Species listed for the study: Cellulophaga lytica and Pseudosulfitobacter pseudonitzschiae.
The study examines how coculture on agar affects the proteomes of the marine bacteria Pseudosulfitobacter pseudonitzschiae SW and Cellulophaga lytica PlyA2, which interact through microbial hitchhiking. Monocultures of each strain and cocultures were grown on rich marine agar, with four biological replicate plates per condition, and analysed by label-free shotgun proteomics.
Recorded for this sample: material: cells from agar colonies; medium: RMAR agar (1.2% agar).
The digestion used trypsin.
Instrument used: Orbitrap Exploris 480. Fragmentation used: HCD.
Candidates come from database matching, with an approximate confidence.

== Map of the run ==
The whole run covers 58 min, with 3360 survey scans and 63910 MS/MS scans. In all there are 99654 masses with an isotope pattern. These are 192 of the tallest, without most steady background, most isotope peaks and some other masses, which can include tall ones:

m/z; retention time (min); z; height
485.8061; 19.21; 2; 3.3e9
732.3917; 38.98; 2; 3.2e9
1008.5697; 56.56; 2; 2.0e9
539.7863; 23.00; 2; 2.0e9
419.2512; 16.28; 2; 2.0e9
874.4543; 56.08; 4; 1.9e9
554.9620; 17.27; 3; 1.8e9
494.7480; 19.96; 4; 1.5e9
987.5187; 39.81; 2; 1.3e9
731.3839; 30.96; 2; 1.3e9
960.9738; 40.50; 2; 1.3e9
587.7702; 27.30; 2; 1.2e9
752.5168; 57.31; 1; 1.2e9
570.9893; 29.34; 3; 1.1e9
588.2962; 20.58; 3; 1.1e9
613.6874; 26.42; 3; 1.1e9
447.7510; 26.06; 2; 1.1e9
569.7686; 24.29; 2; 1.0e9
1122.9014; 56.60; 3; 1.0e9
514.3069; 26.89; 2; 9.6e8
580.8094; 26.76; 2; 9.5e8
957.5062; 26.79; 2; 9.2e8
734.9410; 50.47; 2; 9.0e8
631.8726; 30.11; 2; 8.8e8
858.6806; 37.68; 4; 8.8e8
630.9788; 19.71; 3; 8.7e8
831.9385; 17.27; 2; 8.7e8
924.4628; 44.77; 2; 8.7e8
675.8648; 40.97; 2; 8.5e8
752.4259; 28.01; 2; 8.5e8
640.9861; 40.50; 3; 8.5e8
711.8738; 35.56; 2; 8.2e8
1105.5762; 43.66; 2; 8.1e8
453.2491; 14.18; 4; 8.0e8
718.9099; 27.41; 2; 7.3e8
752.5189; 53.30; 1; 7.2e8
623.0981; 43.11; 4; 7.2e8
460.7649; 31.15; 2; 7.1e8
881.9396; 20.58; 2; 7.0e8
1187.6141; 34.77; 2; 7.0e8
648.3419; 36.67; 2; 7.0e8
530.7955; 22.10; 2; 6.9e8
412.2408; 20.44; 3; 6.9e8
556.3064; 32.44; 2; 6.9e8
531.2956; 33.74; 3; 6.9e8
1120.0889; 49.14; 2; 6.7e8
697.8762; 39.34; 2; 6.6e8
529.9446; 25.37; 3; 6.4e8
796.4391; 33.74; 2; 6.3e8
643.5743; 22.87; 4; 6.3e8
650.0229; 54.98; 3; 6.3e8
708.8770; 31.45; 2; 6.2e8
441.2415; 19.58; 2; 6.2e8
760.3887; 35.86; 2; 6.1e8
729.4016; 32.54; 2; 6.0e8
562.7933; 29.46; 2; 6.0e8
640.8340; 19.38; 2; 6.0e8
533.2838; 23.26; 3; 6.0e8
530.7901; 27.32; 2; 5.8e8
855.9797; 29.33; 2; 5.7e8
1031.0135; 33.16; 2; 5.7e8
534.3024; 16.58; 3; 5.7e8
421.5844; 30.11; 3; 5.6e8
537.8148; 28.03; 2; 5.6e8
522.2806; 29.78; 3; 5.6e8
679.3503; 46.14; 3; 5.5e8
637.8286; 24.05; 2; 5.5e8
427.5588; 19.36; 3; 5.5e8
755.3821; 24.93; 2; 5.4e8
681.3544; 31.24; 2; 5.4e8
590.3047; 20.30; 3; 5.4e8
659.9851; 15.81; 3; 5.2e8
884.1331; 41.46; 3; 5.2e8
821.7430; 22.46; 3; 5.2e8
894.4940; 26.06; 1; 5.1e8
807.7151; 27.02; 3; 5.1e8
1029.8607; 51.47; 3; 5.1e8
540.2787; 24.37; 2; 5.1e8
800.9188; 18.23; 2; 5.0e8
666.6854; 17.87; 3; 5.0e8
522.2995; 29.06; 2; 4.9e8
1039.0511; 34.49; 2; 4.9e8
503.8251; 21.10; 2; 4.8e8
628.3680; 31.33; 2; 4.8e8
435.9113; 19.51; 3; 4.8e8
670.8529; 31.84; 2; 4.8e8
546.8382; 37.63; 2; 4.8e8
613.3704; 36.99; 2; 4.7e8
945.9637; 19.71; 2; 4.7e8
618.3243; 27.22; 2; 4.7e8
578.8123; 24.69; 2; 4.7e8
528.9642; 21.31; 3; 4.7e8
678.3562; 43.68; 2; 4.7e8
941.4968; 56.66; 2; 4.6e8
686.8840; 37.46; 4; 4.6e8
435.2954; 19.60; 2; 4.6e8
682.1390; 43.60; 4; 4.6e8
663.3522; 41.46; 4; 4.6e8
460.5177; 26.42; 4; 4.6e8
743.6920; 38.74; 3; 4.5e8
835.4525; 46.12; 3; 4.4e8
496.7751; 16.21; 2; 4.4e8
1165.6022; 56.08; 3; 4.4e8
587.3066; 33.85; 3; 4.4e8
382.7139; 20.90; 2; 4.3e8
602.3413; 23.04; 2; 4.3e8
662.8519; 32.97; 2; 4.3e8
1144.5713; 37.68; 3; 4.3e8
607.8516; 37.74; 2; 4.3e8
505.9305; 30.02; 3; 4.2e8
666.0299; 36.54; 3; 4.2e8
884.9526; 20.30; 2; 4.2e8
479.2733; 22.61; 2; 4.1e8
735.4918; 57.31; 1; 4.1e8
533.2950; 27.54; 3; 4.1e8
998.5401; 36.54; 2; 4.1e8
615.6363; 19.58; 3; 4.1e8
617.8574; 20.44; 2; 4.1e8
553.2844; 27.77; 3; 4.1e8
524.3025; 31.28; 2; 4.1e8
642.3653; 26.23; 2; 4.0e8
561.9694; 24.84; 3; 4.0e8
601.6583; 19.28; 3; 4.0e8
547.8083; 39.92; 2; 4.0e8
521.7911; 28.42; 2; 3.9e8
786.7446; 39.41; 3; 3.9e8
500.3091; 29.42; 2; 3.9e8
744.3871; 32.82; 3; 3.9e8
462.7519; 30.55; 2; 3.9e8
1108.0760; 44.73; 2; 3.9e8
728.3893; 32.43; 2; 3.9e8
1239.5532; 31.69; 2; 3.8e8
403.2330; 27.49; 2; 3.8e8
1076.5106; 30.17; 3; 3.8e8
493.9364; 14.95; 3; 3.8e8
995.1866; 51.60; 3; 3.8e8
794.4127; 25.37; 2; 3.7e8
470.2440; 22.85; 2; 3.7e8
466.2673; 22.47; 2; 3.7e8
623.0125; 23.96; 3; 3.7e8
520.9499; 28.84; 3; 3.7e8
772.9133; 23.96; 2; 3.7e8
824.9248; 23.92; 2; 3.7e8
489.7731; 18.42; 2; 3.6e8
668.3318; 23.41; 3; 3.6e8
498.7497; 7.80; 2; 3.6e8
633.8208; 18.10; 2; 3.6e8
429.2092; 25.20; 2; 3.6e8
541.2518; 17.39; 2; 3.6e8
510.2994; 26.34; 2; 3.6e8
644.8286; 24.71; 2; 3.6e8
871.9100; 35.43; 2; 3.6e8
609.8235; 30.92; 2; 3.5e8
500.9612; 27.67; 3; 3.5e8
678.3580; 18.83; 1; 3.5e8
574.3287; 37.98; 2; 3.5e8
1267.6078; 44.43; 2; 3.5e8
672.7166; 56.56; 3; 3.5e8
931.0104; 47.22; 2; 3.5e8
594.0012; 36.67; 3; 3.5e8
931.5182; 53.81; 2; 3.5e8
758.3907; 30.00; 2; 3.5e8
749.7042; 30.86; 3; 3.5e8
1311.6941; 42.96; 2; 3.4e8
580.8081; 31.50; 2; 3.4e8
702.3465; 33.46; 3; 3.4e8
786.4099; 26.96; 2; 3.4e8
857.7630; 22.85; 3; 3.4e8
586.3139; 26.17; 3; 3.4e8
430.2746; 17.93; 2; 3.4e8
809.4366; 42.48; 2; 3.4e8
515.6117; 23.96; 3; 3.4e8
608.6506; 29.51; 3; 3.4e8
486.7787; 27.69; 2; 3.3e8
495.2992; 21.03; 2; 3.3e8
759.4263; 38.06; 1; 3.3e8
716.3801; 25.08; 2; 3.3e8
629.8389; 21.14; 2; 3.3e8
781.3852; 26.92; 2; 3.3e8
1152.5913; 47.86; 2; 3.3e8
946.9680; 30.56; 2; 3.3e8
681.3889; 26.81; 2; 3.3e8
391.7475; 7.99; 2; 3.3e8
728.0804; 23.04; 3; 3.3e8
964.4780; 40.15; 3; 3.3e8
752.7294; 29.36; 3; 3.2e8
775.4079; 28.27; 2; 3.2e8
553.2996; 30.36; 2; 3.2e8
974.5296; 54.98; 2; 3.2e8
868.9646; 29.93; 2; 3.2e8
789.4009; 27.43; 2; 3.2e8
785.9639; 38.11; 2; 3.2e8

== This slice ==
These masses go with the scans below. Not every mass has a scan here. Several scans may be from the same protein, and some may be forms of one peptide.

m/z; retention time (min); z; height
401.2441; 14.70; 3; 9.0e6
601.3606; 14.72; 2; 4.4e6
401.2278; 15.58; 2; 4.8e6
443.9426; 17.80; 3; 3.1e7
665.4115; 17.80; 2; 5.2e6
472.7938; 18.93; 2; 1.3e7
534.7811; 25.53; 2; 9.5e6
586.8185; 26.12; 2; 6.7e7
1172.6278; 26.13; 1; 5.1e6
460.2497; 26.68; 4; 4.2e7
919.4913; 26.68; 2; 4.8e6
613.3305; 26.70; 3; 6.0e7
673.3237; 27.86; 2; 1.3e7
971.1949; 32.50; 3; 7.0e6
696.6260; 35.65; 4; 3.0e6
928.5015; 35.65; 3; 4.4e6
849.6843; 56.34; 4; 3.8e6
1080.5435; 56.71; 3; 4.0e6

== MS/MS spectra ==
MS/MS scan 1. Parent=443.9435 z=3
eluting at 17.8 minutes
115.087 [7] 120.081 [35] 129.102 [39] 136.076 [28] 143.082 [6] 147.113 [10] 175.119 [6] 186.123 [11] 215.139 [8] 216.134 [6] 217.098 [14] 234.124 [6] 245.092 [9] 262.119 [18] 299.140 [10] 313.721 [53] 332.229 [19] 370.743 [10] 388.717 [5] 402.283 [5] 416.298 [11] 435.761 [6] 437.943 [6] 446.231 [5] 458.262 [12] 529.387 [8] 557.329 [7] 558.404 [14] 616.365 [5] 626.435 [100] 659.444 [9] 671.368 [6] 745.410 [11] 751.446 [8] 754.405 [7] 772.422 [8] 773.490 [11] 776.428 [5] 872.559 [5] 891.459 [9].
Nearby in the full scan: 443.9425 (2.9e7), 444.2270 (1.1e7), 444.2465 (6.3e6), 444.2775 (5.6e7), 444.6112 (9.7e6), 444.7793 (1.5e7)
Ion assignments:
  147.11 y1 +K
  332.23 y3 +GK
  558.40 y5 +LI
  659.44 y6 +T
  773.49 y7 +N
  872.56 y8 +V
  216.13 b2 +SK
  458.26 b4 +EI
  557.33 b5 +V
  671.37 b6 +N
  772.42 b7 +T
  129.10 y1-H2O
  754.41 b7-H2O
  437.94 precursor-H2O 3+
Top candidate: SKEIVNTLIGKK
Certainty: 99%
From: DNA helicase RecQ (Celly_0030, F0RFC3)

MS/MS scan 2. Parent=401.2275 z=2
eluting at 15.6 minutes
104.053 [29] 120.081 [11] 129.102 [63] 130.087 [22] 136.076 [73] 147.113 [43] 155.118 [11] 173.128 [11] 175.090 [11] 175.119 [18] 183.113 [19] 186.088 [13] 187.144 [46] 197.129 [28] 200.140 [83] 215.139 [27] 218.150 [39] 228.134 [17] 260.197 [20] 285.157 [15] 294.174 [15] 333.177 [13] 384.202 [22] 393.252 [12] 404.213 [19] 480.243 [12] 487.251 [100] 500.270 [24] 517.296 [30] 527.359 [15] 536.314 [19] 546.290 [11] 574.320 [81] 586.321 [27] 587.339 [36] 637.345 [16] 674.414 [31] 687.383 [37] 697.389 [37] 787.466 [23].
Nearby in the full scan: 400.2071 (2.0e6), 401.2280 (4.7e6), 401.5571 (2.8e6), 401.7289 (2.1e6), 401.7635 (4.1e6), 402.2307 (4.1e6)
Ion assignments:
  147.11 y1 +K
  218.15 y2 +A
  333.18 y3 +D
  404.21 y4 +A
  517.30 y5 +I
  574.32 y6 +G
  228.13 b2 +NL
  285.16 b3 +G
  129.10 y1-H2O
  130.09 y1-NH3
  500.27 y5-NH3
  200.14 a2
Top candidate: NLGIADAK
Certainty: 99%
From: DNA helicase RecQ (Celly_0030, F0RFC3)

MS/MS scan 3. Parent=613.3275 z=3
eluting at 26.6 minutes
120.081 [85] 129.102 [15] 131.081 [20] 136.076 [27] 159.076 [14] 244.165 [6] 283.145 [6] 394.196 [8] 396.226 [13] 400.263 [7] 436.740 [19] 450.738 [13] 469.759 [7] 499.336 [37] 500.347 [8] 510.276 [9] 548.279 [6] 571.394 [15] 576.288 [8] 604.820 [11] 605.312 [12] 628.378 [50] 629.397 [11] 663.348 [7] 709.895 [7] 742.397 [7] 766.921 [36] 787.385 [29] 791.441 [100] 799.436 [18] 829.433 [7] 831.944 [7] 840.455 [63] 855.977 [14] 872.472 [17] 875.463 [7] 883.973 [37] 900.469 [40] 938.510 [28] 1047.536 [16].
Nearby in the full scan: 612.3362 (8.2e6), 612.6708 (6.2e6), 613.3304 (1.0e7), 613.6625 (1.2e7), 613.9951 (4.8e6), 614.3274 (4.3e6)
Ion assignments:
  244.17 y2 +PK
  400.26 y3 +R
  499.34 y4 +V
  628.38 y5 +E
  791.44 y6 +Y
  396.23 y6 2+
  938.51 y7 +F
  469.76 y7 2+
  709.90 y11 2+
  766.92 y12 2+ +N
  840.46 y13 2+ +F
  883.97 y14 2+ +S
  159.08 b2 +AS
  576.29 b5 +FNR
  787.39 b7 +PN
  394.20 b7 2+
  900.47 b8 +L
  450.74 b8 2+
  1047.54 b9 +F
  129.10 y1-H2O
  831.94 y13-NH3 2+
  875.46 y14-NH3 2+
  131.08 a2
  872.47 a8
  548.28 int YEVR
  120.08 Imm-F
  136.08 Imm-Y
Top candidate: ASFNRPNLFYEVRPK
Certainty: 99%
From: DNA helicase RecQ (Celly_0030, F0RFC3)

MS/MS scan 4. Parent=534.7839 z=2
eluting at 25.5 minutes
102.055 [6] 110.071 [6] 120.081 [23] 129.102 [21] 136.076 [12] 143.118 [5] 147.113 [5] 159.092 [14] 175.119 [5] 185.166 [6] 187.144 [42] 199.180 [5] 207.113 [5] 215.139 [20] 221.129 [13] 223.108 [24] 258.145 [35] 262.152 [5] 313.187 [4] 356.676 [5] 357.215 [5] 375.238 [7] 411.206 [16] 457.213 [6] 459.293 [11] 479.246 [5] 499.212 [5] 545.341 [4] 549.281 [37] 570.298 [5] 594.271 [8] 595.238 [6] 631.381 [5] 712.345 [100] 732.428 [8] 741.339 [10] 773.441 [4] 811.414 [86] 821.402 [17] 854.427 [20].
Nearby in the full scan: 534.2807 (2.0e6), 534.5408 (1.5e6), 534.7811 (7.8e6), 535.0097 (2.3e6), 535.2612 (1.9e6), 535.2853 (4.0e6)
Ion assignments:
  175.12 y1 +R
  262.15 y2 +S
  375.24 y3 +L
  549.28 y4 +C[+71.0371]
  712.35 y5 +Y
  356.68 y5 2+
  811.41 y6 +V
  258.15 b3 +SGI
  357.22 b4 +V
  136.08 Imm-Y
Top candidate: SGIVYC[+71.0371]LSR
Certainty: 90%
From: DNA helicase RecQ (Celly_0030, F0RFC3)

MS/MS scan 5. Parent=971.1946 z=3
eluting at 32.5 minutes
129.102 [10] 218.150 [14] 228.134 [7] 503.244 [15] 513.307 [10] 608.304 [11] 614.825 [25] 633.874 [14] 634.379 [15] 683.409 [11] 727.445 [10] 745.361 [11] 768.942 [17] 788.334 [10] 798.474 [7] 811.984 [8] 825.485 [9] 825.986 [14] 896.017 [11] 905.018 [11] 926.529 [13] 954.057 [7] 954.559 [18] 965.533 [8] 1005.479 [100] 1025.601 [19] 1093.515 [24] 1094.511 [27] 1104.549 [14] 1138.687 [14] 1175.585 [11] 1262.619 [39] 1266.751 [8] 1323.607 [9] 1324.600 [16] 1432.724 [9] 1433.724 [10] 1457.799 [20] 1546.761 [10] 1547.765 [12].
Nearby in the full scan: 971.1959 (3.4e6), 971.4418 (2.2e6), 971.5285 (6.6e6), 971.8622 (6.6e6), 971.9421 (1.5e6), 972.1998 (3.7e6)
Ion assignments:
  218.15 y2 +AK
  608.30 y6
  745.36 y7 +H
  1005.48 y9 +PY
  503.24 y9 2+
  1104.55 y10 +V
  1175.59 y11 +A
  1262.62 y12 +S
  1432.72 y14 +GI
  1546.76 y15 +N
  129.10 b2 2+ +KK
  798.47 b7
  926.53 b8 +Q
  1025.60 b9 +V
  513.31 b9 2+
  1138.69 b10 +L
  1266.75 b11 +Q
  633.87 b11 2+
  683.41 b12 2+ +V
  768.94 b14 2+ +NG
  825.49 b15 2+ +I
  954.06 b18 2+ +SAV
  228.13 int QV
  634.38 b11 2+ isotope
  825.99 b15 2+ isotope
  1433.72 y14 isotope
  1547.77 y15 isotope
Top candidate: KKVEELAQVLQVNGISAVPYHAGFDAK
Certainty: 99%
From: DNA helicase RecQ (Celly_0030, F0RFC3)

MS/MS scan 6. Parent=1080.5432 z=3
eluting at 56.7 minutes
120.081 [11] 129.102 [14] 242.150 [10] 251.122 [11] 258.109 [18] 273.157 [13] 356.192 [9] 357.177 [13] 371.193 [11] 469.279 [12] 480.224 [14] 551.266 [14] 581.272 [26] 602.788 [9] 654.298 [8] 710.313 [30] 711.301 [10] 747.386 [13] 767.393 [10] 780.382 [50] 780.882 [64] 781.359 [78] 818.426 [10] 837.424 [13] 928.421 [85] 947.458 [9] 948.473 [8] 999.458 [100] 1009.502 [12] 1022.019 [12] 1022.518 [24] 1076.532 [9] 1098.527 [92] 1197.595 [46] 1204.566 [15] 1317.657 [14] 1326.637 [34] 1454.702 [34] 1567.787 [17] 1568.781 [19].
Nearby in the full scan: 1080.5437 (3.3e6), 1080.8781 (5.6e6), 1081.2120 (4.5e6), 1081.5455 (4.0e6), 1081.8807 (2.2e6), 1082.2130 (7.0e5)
Ion assignments:
  480.22 y4
  581.27 y5 +T
  710.31 y6 +E
  781.36 y7 +A
  928.42 y8 +F
  999.46 y9 +A
  1098.53 y10 +V
  1197.60 y11 +V
  1326.64 y12 +E
  1454.70 y13 +Q
  1567.79 y14 +L
  551.27 b5
  747.39 b7 +PV
  818.43 b8 +A
  947.46 b9 +E
  1204.57 b11 +QE
  602.79 b11 2+
  1317.66 b12 +I
  780.38 b15 2+ +GNA
  1022.02 b19 2+
  251.12 a2
  242.15 int LQ
  258.11 int EQ
  273.16 int SGK
  356.19 int IGNA
  357.18 int QEV
  371.19 int QEI
  120.08 Imm-F
  780.88 b15 2+ isotope
  1022.52 b19 2+ isotope
  1568.78 y14 isotope
Top candidate: FMSGKPVAEQEIGNALLQEVVAFAETSMSR
Certainty: 99%
From: DNA helicase RecQ (Celly_0030, F0RFC3)

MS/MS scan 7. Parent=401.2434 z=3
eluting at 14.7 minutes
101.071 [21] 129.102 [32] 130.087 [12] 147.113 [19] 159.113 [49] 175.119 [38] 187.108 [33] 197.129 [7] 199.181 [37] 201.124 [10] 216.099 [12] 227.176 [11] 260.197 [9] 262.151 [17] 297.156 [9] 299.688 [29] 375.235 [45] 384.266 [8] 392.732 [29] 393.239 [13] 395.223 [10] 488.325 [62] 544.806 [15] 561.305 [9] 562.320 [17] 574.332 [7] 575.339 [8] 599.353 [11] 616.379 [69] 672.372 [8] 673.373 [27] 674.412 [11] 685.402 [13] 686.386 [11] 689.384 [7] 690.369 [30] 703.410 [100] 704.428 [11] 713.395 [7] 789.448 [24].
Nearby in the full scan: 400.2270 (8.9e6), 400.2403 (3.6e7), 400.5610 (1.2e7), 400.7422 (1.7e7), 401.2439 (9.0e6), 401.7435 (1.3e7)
Ion assignments:
  147.11 y1 +K
  562.32 y5
  789.45 y7 +VQ
  395.22 y7 2+
  227.18 b2 +LI
  129.10 y1-H2O
  130.09 y1-NH3
  672.37 y6-H2O
  199.18 a2
  101.07 Imm-Q
Top candidate: LISVVQGTKEK
Certainty: 99%
From: DNA helicase RecQ (Celly_0030, F0RFC3)

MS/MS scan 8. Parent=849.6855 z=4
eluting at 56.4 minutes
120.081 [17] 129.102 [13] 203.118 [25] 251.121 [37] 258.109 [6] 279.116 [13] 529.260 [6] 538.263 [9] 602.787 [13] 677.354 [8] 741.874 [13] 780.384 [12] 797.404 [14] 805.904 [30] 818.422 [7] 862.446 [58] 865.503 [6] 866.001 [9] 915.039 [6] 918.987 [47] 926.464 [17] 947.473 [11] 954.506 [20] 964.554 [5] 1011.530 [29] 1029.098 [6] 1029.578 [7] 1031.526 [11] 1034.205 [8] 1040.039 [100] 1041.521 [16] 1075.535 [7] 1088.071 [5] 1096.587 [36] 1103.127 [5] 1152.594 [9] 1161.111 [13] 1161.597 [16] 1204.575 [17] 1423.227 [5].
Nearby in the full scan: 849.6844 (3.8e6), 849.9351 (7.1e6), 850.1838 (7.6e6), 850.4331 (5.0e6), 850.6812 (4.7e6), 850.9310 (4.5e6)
Compared with scan 6, this peptide measures about 156.11 Da heavier. Recurring here: scan 6's b8, b9, b11, b11 2+ and b15 2+.
Ion assignments:
  677.35 y12 2+
  741.87 y13 2+ +E
  805.90 y14 2+ +Q
  862.45 y15 2+ +L
  918.99 y16 2+ +L
  954.51 y17 2+ +A
  1011.53 y18 2+ +N
  1040.04 y19 2+ +G
  1096.59 y20 2+ +I
  1161.11 y21 2+ +E
  1423.23 y26 2+
  279.12 b2 +FM
  818.42 b8
  947.47 b9 +E
  1075.54 b10 +Q
  538.26 b10 2+
  1204.58 b11 +E
  602.79 b11 2+
  780.38 b15 2+
  1031.53 y19-NH3 2+
  1088.07 y20-NH3 2+
  1152.59 y21-NH3 2+
  529.26 b10-H2O 2+
  251.12 a2
  258.11 int EQ
  120.08 Imm-F
Top candidate: FMSGKPVAEQEIGNALLQEVVAFAETSMSRR
Certainty: 90%
From: DNA helicase RecQ (Celly_0030, F0RFC3)

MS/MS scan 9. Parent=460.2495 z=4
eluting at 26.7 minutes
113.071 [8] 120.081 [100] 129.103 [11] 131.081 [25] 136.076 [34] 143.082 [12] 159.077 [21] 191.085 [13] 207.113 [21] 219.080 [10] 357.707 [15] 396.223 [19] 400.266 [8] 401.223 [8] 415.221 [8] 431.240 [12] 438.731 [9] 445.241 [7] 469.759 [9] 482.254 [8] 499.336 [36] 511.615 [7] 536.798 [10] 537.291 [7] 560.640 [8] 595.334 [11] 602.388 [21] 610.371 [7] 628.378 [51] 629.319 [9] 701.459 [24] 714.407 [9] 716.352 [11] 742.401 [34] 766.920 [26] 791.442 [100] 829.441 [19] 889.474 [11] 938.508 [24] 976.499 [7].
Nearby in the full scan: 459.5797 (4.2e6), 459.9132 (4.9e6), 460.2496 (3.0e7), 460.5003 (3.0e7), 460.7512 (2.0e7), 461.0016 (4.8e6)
The same neutral mass as scan 3, at another charge and at about the same time. Shared peaks include that scan's y3, y4, y5, y6, y6 2+, y7, y7 2+ and y12 2+.
Ion assignments:
  400.27 y3 +RPK
  499.34 y4 +V
  628.38 y5 +E
  791.44 y6 +Y
  396.22 y6 2+
  938.51 y7 +F
  469.76 y7 2+
  766.92 y12 2+
  511.62 y12 3+
  560.64 y13 3+ +F
  159.08 b2 +AS
  129.10 y1-H2O
  610.37 y5-H2O
  131.08 a2
  120.08 Imm-F
  136.08 Imm-Y
Top candidate: ASFNRPNLFYEVRPK
Certainty: 99%
From: DNA helicase RecQ (Celly_0030, F0RFC3)

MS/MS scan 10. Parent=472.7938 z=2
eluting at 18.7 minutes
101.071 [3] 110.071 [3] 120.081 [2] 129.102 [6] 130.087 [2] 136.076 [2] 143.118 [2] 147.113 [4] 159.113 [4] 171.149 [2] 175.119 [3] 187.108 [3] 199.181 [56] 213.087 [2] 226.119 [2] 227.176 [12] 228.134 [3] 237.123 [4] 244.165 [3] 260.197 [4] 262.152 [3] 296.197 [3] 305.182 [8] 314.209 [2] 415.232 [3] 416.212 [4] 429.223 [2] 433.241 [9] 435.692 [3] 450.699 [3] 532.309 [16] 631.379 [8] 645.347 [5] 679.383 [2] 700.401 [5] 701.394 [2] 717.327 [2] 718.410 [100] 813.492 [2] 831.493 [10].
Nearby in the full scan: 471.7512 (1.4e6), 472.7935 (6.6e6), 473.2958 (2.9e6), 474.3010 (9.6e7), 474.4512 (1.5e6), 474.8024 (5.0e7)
Against scan 7, the neutral mass is about 257.14 Da lighter. Shared peaks include scan 7's b2 and y1. Moved by the same mass: that scan's y5 to 305.18 (y3 here), y7 to 532.31 (y5 here).
Ion assignments:
  147.11 y1 +K
  305.18 y3 +GT
  433.24 y4 +Q
  532.31 y5 +V
  631.38 y6 +V
  718.41 y7 +S
  831.49 y8 +I
  227.18 b2 +LI
  314.21 b3 +S
  129.10 y1-H2O
  130.09 y1-NH3
  415.23 y4-H2O
  416.21 y4-NH3
  700.40 y7-H2O
  296.20 b3-H2O
  199.18 a2
  159.11 int SV-CO
  187.11 int SV
  228.13 int VQ
  101.07 Imm-Q
Top candidate: LISVVQGTK
Certainty: 99%
From: DNA helicase RecQ (Celly_0030, F0RFC3)

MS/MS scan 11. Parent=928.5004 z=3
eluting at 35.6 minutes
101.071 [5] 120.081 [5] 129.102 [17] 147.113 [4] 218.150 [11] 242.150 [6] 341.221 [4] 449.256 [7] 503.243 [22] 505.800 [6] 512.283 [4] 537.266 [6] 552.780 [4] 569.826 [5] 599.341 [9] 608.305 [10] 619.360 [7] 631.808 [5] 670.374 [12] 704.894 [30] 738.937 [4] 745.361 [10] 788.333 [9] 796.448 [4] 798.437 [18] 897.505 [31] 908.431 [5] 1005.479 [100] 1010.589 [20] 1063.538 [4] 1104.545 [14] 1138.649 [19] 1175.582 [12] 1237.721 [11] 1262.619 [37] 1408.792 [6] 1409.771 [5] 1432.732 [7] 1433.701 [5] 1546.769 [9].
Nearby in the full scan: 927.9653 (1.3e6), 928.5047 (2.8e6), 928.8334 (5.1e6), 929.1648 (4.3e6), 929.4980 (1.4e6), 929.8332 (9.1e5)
Relative to scan 5, the neutral mass is about 128.08 Da lighter. Recurring here: that scan's y7, y9, y9 2+, y10, y11, y12, y14 and y15. Shifted by that mass, divided by the ion's charge: that scan's b8 to 798.44 (b7 here), b9 to 897.51 (b8 here), b9 2+ to 449.26 (b8 2+ here), b10 to 1010.59 (b9 here), b11 to 1138.65 (b10 here).
Ion assignments:
  147.11 y1 +K
  218.15 y2 +A
  537.27 y5 +GFD
  608.31 y6 +A
  745.36 y7 +H
  908.43 y8 +Y
  1005.48 y9 +P
  503.24 y9 2+
  1104.55 y10 +V
  552.78 y10 2+
  1175.58 y11 +A
  1262.62 y12 +S
  631.81 y12 2+
  1432.73 y14 +GI
  1546.77 y15 +N
  599.34 b5
  670.37 b6 +A
  798.44 b7 +Q
  897.51 b8 +V
  449.26 b8 2+
  1010.59 b9 +L
  505.80 b9 2+
  1138.65 b10 +Q
  569.83 b10 2+
  1237.72 b11 +V
  619.36 b11 2+
  1408.79 b13 +NG
  704.89 b13 2+
  129.10 y1-H2O
  796.45 b15-NH3 2+
  242.15 int LQ
  341.22 int QVL
  101.07 Imm-Q
  120.08 Imm-F
Top candidate: KVEELAQVLQVNGISAVPYHAGFDAK
Certainty: 99%
From: DNA helicase RecQ (Celly_0030, F0RFC3)

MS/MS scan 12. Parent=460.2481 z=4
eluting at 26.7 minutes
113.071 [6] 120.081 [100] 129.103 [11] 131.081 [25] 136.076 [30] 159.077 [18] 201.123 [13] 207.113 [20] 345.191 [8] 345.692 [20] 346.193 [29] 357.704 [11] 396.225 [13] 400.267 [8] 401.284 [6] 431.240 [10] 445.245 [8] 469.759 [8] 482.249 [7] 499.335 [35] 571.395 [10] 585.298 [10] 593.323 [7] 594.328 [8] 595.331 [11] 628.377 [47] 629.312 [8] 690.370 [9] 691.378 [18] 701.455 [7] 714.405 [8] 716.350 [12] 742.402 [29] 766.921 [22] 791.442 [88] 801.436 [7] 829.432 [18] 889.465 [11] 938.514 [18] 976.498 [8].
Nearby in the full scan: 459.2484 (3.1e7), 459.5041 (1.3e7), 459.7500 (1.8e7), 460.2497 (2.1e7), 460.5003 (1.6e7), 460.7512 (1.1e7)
Same neutral mass as scan 3, in a different charge state and at about the same time. The peaks in common include that scan's y3, y4, y5, y6, y6 2+, y7, y7 2+ and y12 2+.
Ion assignments:
  400.27 y3 +RPK
  499.34 y4 +V
  628.38 y5 +E
  791.44 y6 +Y
  396.23 y6 2+
  938.51 y7 +F
  469.76 y7 2+
  766.92 y12 2+
  159.08 b2 +AS
  129.10 y1-H2O
  131.08 a2
  482.25 int NRPN
  120.08 Imm-F
  136.08 Imm-Y
Top candidate: ASFNRPNLFYEVRPK
Certainty: 99%
From: DNA helicase RecQ (Celly_0030, F0RFC3)

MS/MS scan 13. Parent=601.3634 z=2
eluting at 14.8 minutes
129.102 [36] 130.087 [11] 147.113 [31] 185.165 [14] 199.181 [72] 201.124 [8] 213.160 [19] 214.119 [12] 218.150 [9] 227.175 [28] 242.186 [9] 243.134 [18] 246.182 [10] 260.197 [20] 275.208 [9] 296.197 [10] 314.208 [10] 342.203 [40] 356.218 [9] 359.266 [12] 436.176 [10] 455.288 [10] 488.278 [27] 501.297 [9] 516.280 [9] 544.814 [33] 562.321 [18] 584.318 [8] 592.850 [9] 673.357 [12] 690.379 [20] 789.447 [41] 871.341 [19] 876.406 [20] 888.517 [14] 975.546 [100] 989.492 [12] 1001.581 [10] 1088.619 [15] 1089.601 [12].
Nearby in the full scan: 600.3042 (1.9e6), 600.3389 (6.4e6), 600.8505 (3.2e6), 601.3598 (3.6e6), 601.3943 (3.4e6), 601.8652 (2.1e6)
The same neutral mass as scan 7, in a different charge state and at about the same time. Recurring here: that scan's b2, y1, y5 and y7.
Ion assignments:
  147.11 y1 +K
  562.32 y5
  690.38 y6 +Q
  789.45 y7 +V
  888.52 y8 +V
  975.55 y9 +S
  488.28 y9 2+
  1088.62 y10 +I
  544.81 y10 2+
  227.18 b2 +LI
  314.21 b3 +S
  129.10 y1-H2O
  130.09 y1-NH3
  673.36 y6-NH3
  296.20 b3-H2O
  199.18 a2
  592.85 precursor-NH3 2+
  201.12 int IS
Top candidate: LISVVQGTKEK
Certainty: 98%
From: DNA helicase RecQ (Celly_0030, F0RFC3)

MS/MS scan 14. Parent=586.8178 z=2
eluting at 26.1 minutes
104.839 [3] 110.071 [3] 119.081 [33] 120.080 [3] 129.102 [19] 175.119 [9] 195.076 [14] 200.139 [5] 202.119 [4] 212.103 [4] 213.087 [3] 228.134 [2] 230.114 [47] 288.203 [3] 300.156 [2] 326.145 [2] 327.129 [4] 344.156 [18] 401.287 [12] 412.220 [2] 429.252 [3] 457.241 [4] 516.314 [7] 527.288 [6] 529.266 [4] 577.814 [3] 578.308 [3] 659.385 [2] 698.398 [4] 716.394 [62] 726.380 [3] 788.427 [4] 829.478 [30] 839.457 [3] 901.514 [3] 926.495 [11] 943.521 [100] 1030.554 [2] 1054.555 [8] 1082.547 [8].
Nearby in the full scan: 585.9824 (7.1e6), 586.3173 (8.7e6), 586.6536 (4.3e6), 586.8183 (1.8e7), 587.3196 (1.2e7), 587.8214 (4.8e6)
Ion assignments:
  175.12 y1 +R
  288.20 y2 +I
  401.29 y3 +I
  516.31 y4 +D
  716.39 y6 +EA
  829.48 y7 +I
  943.52 y8 +N
  230.11 b2 +TQ
  344.16 b3 +N
  457.24 b4 +I
  926.50 y8-NH3
  1054.56 y9-NH3
  527.29 y9-H2O 2+
  212.10 b2-H2O
  213.09 b2-NH3
  326.15 b3-H2O
  327.13 b3-NH3
  202.12 a2
  577.81 precursor-H2O 2+
  578.31 precursor-NH3 2+
  200.14 int NI-CO
  228.13 int NI
  300.16 int ADI
Top candidate: TQNIEADIIR
Certainty: 99%
From: DNA helicase RecQ (Celly_0030, F0RFC3)

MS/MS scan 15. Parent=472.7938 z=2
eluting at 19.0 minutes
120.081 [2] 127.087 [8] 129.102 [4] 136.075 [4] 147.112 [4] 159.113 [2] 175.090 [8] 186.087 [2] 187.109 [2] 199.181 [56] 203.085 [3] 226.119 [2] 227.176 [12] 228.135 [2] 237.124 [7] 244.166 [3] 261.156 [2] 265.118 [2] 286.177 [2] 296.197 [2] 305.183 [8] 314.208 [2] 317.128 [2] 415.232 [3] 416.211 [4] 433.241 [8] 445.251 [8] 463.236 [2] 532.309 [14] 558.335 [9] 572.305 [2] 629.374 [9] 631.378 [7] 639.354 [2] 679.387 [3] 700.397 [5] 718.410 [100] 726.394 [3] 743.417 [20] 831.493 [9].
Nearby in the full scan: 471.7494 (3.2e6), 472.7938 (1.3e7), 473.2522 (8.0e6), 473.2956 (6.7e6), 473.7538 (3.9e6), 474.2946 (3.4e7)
Same precursor as scan 10 and at about the same time. Shared peaks include that scan's b3, y1, y3, y4, y5, y6, y7 and y8.
Ion assignments:
  147.11 y1 +K
  305.18 y3 +GT
  433.24 y4 +Q
  532.31 y5 +V
  631.38 y6 +V
  718.41 y7 +S
  831.49 y8 +I
  227.18 b2 +LI
  314.21 b3 +S
  129.10 y1-H2O
  415.23 y4-H2O
  416.21 y4-NH3
  700.40 y7-H2O
  296.20 b3-H2O
  199.18 a2
  159.11 int SV-CO
  186.09 int QG
  187.11 int SV
  228.14 int VQ
  286.18 int SVV
Top candidate: LISVVQGTK
Certainty: 99%
From: DNA helicase RecQ (Celly_0030, F0RFC3)

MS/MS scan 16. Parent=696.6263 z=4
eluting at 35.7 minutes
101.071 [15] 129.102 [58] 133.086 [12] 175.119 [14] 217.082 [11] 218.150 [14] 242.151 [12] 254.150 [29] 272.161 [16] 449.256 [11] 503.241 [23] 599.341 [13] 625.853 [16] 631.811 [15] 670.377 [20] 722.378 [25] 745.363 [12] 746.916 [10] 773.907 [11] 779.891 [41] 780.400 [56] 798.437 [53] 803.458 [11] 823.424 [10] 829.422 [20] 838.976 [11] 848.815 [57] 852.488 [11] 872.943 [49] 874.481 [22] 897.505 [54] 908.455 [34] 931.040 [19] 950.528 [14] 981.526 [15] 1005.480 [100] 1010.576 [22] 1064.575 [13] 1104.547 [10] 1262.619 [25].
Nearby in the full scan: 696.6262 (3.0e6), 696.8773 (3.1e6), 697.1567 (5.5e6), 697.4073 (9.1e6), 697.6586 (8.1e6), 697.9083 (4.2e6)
Same neutral mass as scan 11, at another charge and at about the same time. Shared peaks include that scan's b8 2+, y2, y7, y9, y9 2+, y10, y12 and y12 2+.
Ion assignments:
  218.15 y2 +AK
  745.36 y7
  1005.48 y9 +PY
  503.24 y9 2+
  1104.55 y10 +V
  1262.62 y12 +SA
  631.81 y12 2+
  823.42 y16 2+
  599.34 b5
  670.38 b6 +A
  798.44 b7 +Q
  897.51 b8 +V
  449.26 b8 2+
  129.10 y1-H2O
  254.15 int ISA-H2O
  272.16 int ISA
  101.07 Imm-Q
Top candidate: KVEELAQVLQVNGISAVPYHAGFDAK
Certainty: 90%
From: DNA helicase RecQ (Celly_0030, F0RFC3)

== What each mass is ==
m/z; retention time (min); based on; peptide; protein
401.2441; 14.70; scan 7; LISVVQGTKEK; DNA helicase RecQ (F0RFC3)
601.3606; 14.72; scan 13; LISVVQGTKEK; DNA helicase RecQ (F0RFC3)
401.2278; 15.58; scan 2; NLGIADAK; DNA helicase RecQ (F0RFC3)
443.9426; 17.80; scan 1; SKEIVNTLIGKK; DNA helicase RecQ (F0RFC3)
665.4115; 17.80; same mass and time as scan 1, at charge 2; SKEIVNTLIGKK; DNA helicase RecQ (F0RFC3)
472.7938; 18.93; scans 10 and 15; LISVVQGTK; DNA helicase RecQ (F0RFC3)
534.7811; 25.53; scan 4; SGIVYC[+71.0371]LSR; DNA helicase RecQ (F0RFC3)
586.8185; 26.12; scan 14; TQNIEADIIR; DNA helicase RecQ (F0RFC3)
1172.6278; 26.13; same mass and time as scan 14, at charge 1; TQNIEADIIR; DNA helicase RecQ (F0RFC3)
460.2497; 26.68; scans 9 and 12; ASFNRPNLFYEVRPK; DNA helicase RecQ (F0RFC3)
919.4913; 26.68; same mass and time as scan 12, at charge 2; ASFNRPNLFYEVRPK; DNA helicase RecQ (F0RFC3)
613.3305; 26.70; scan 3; ASFNRPNLFYEVRPK; DNA helicase RecQ (F0RFC3)
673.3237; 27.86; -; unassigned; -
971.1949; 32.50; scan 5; KKVEELAQVLQVNGISAVPYHAGFDAK; DNA helicase RecQ (F0RFC3)
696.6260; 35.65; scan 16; KVEELAQVLQVNGISAVPYHAGFDAK; DNA helicase RecQ (F0RFC3)
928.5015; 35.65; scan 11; KVEELAQVLQVNGISAVPYHAGFDAK; DNA helicase RecQ (F0RFC3)
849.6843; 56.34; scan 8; FMSGKPVAEQEIGNALLQEVVAFAETSMSRR; DNA helicase RecQ (F0RFC3)
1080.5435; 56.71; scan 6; FMSGKPVAEQEIGNALLQEVVAFAETSMSR; DNA helicase RecQ (F0RFC3)

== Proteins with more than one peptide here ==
- Scans 1, 2, 3, 4, 5, 6, 7, 8, 9, 10, 11, 12, 13, 14, 15 and 16: 11 peptides of DNA helicase RecQ (Celly_0030, F0RFC3). These scans cover residues 194-201, 205-229, 238-273, 351-381, 422-432 and 435-446 of its 733 residues.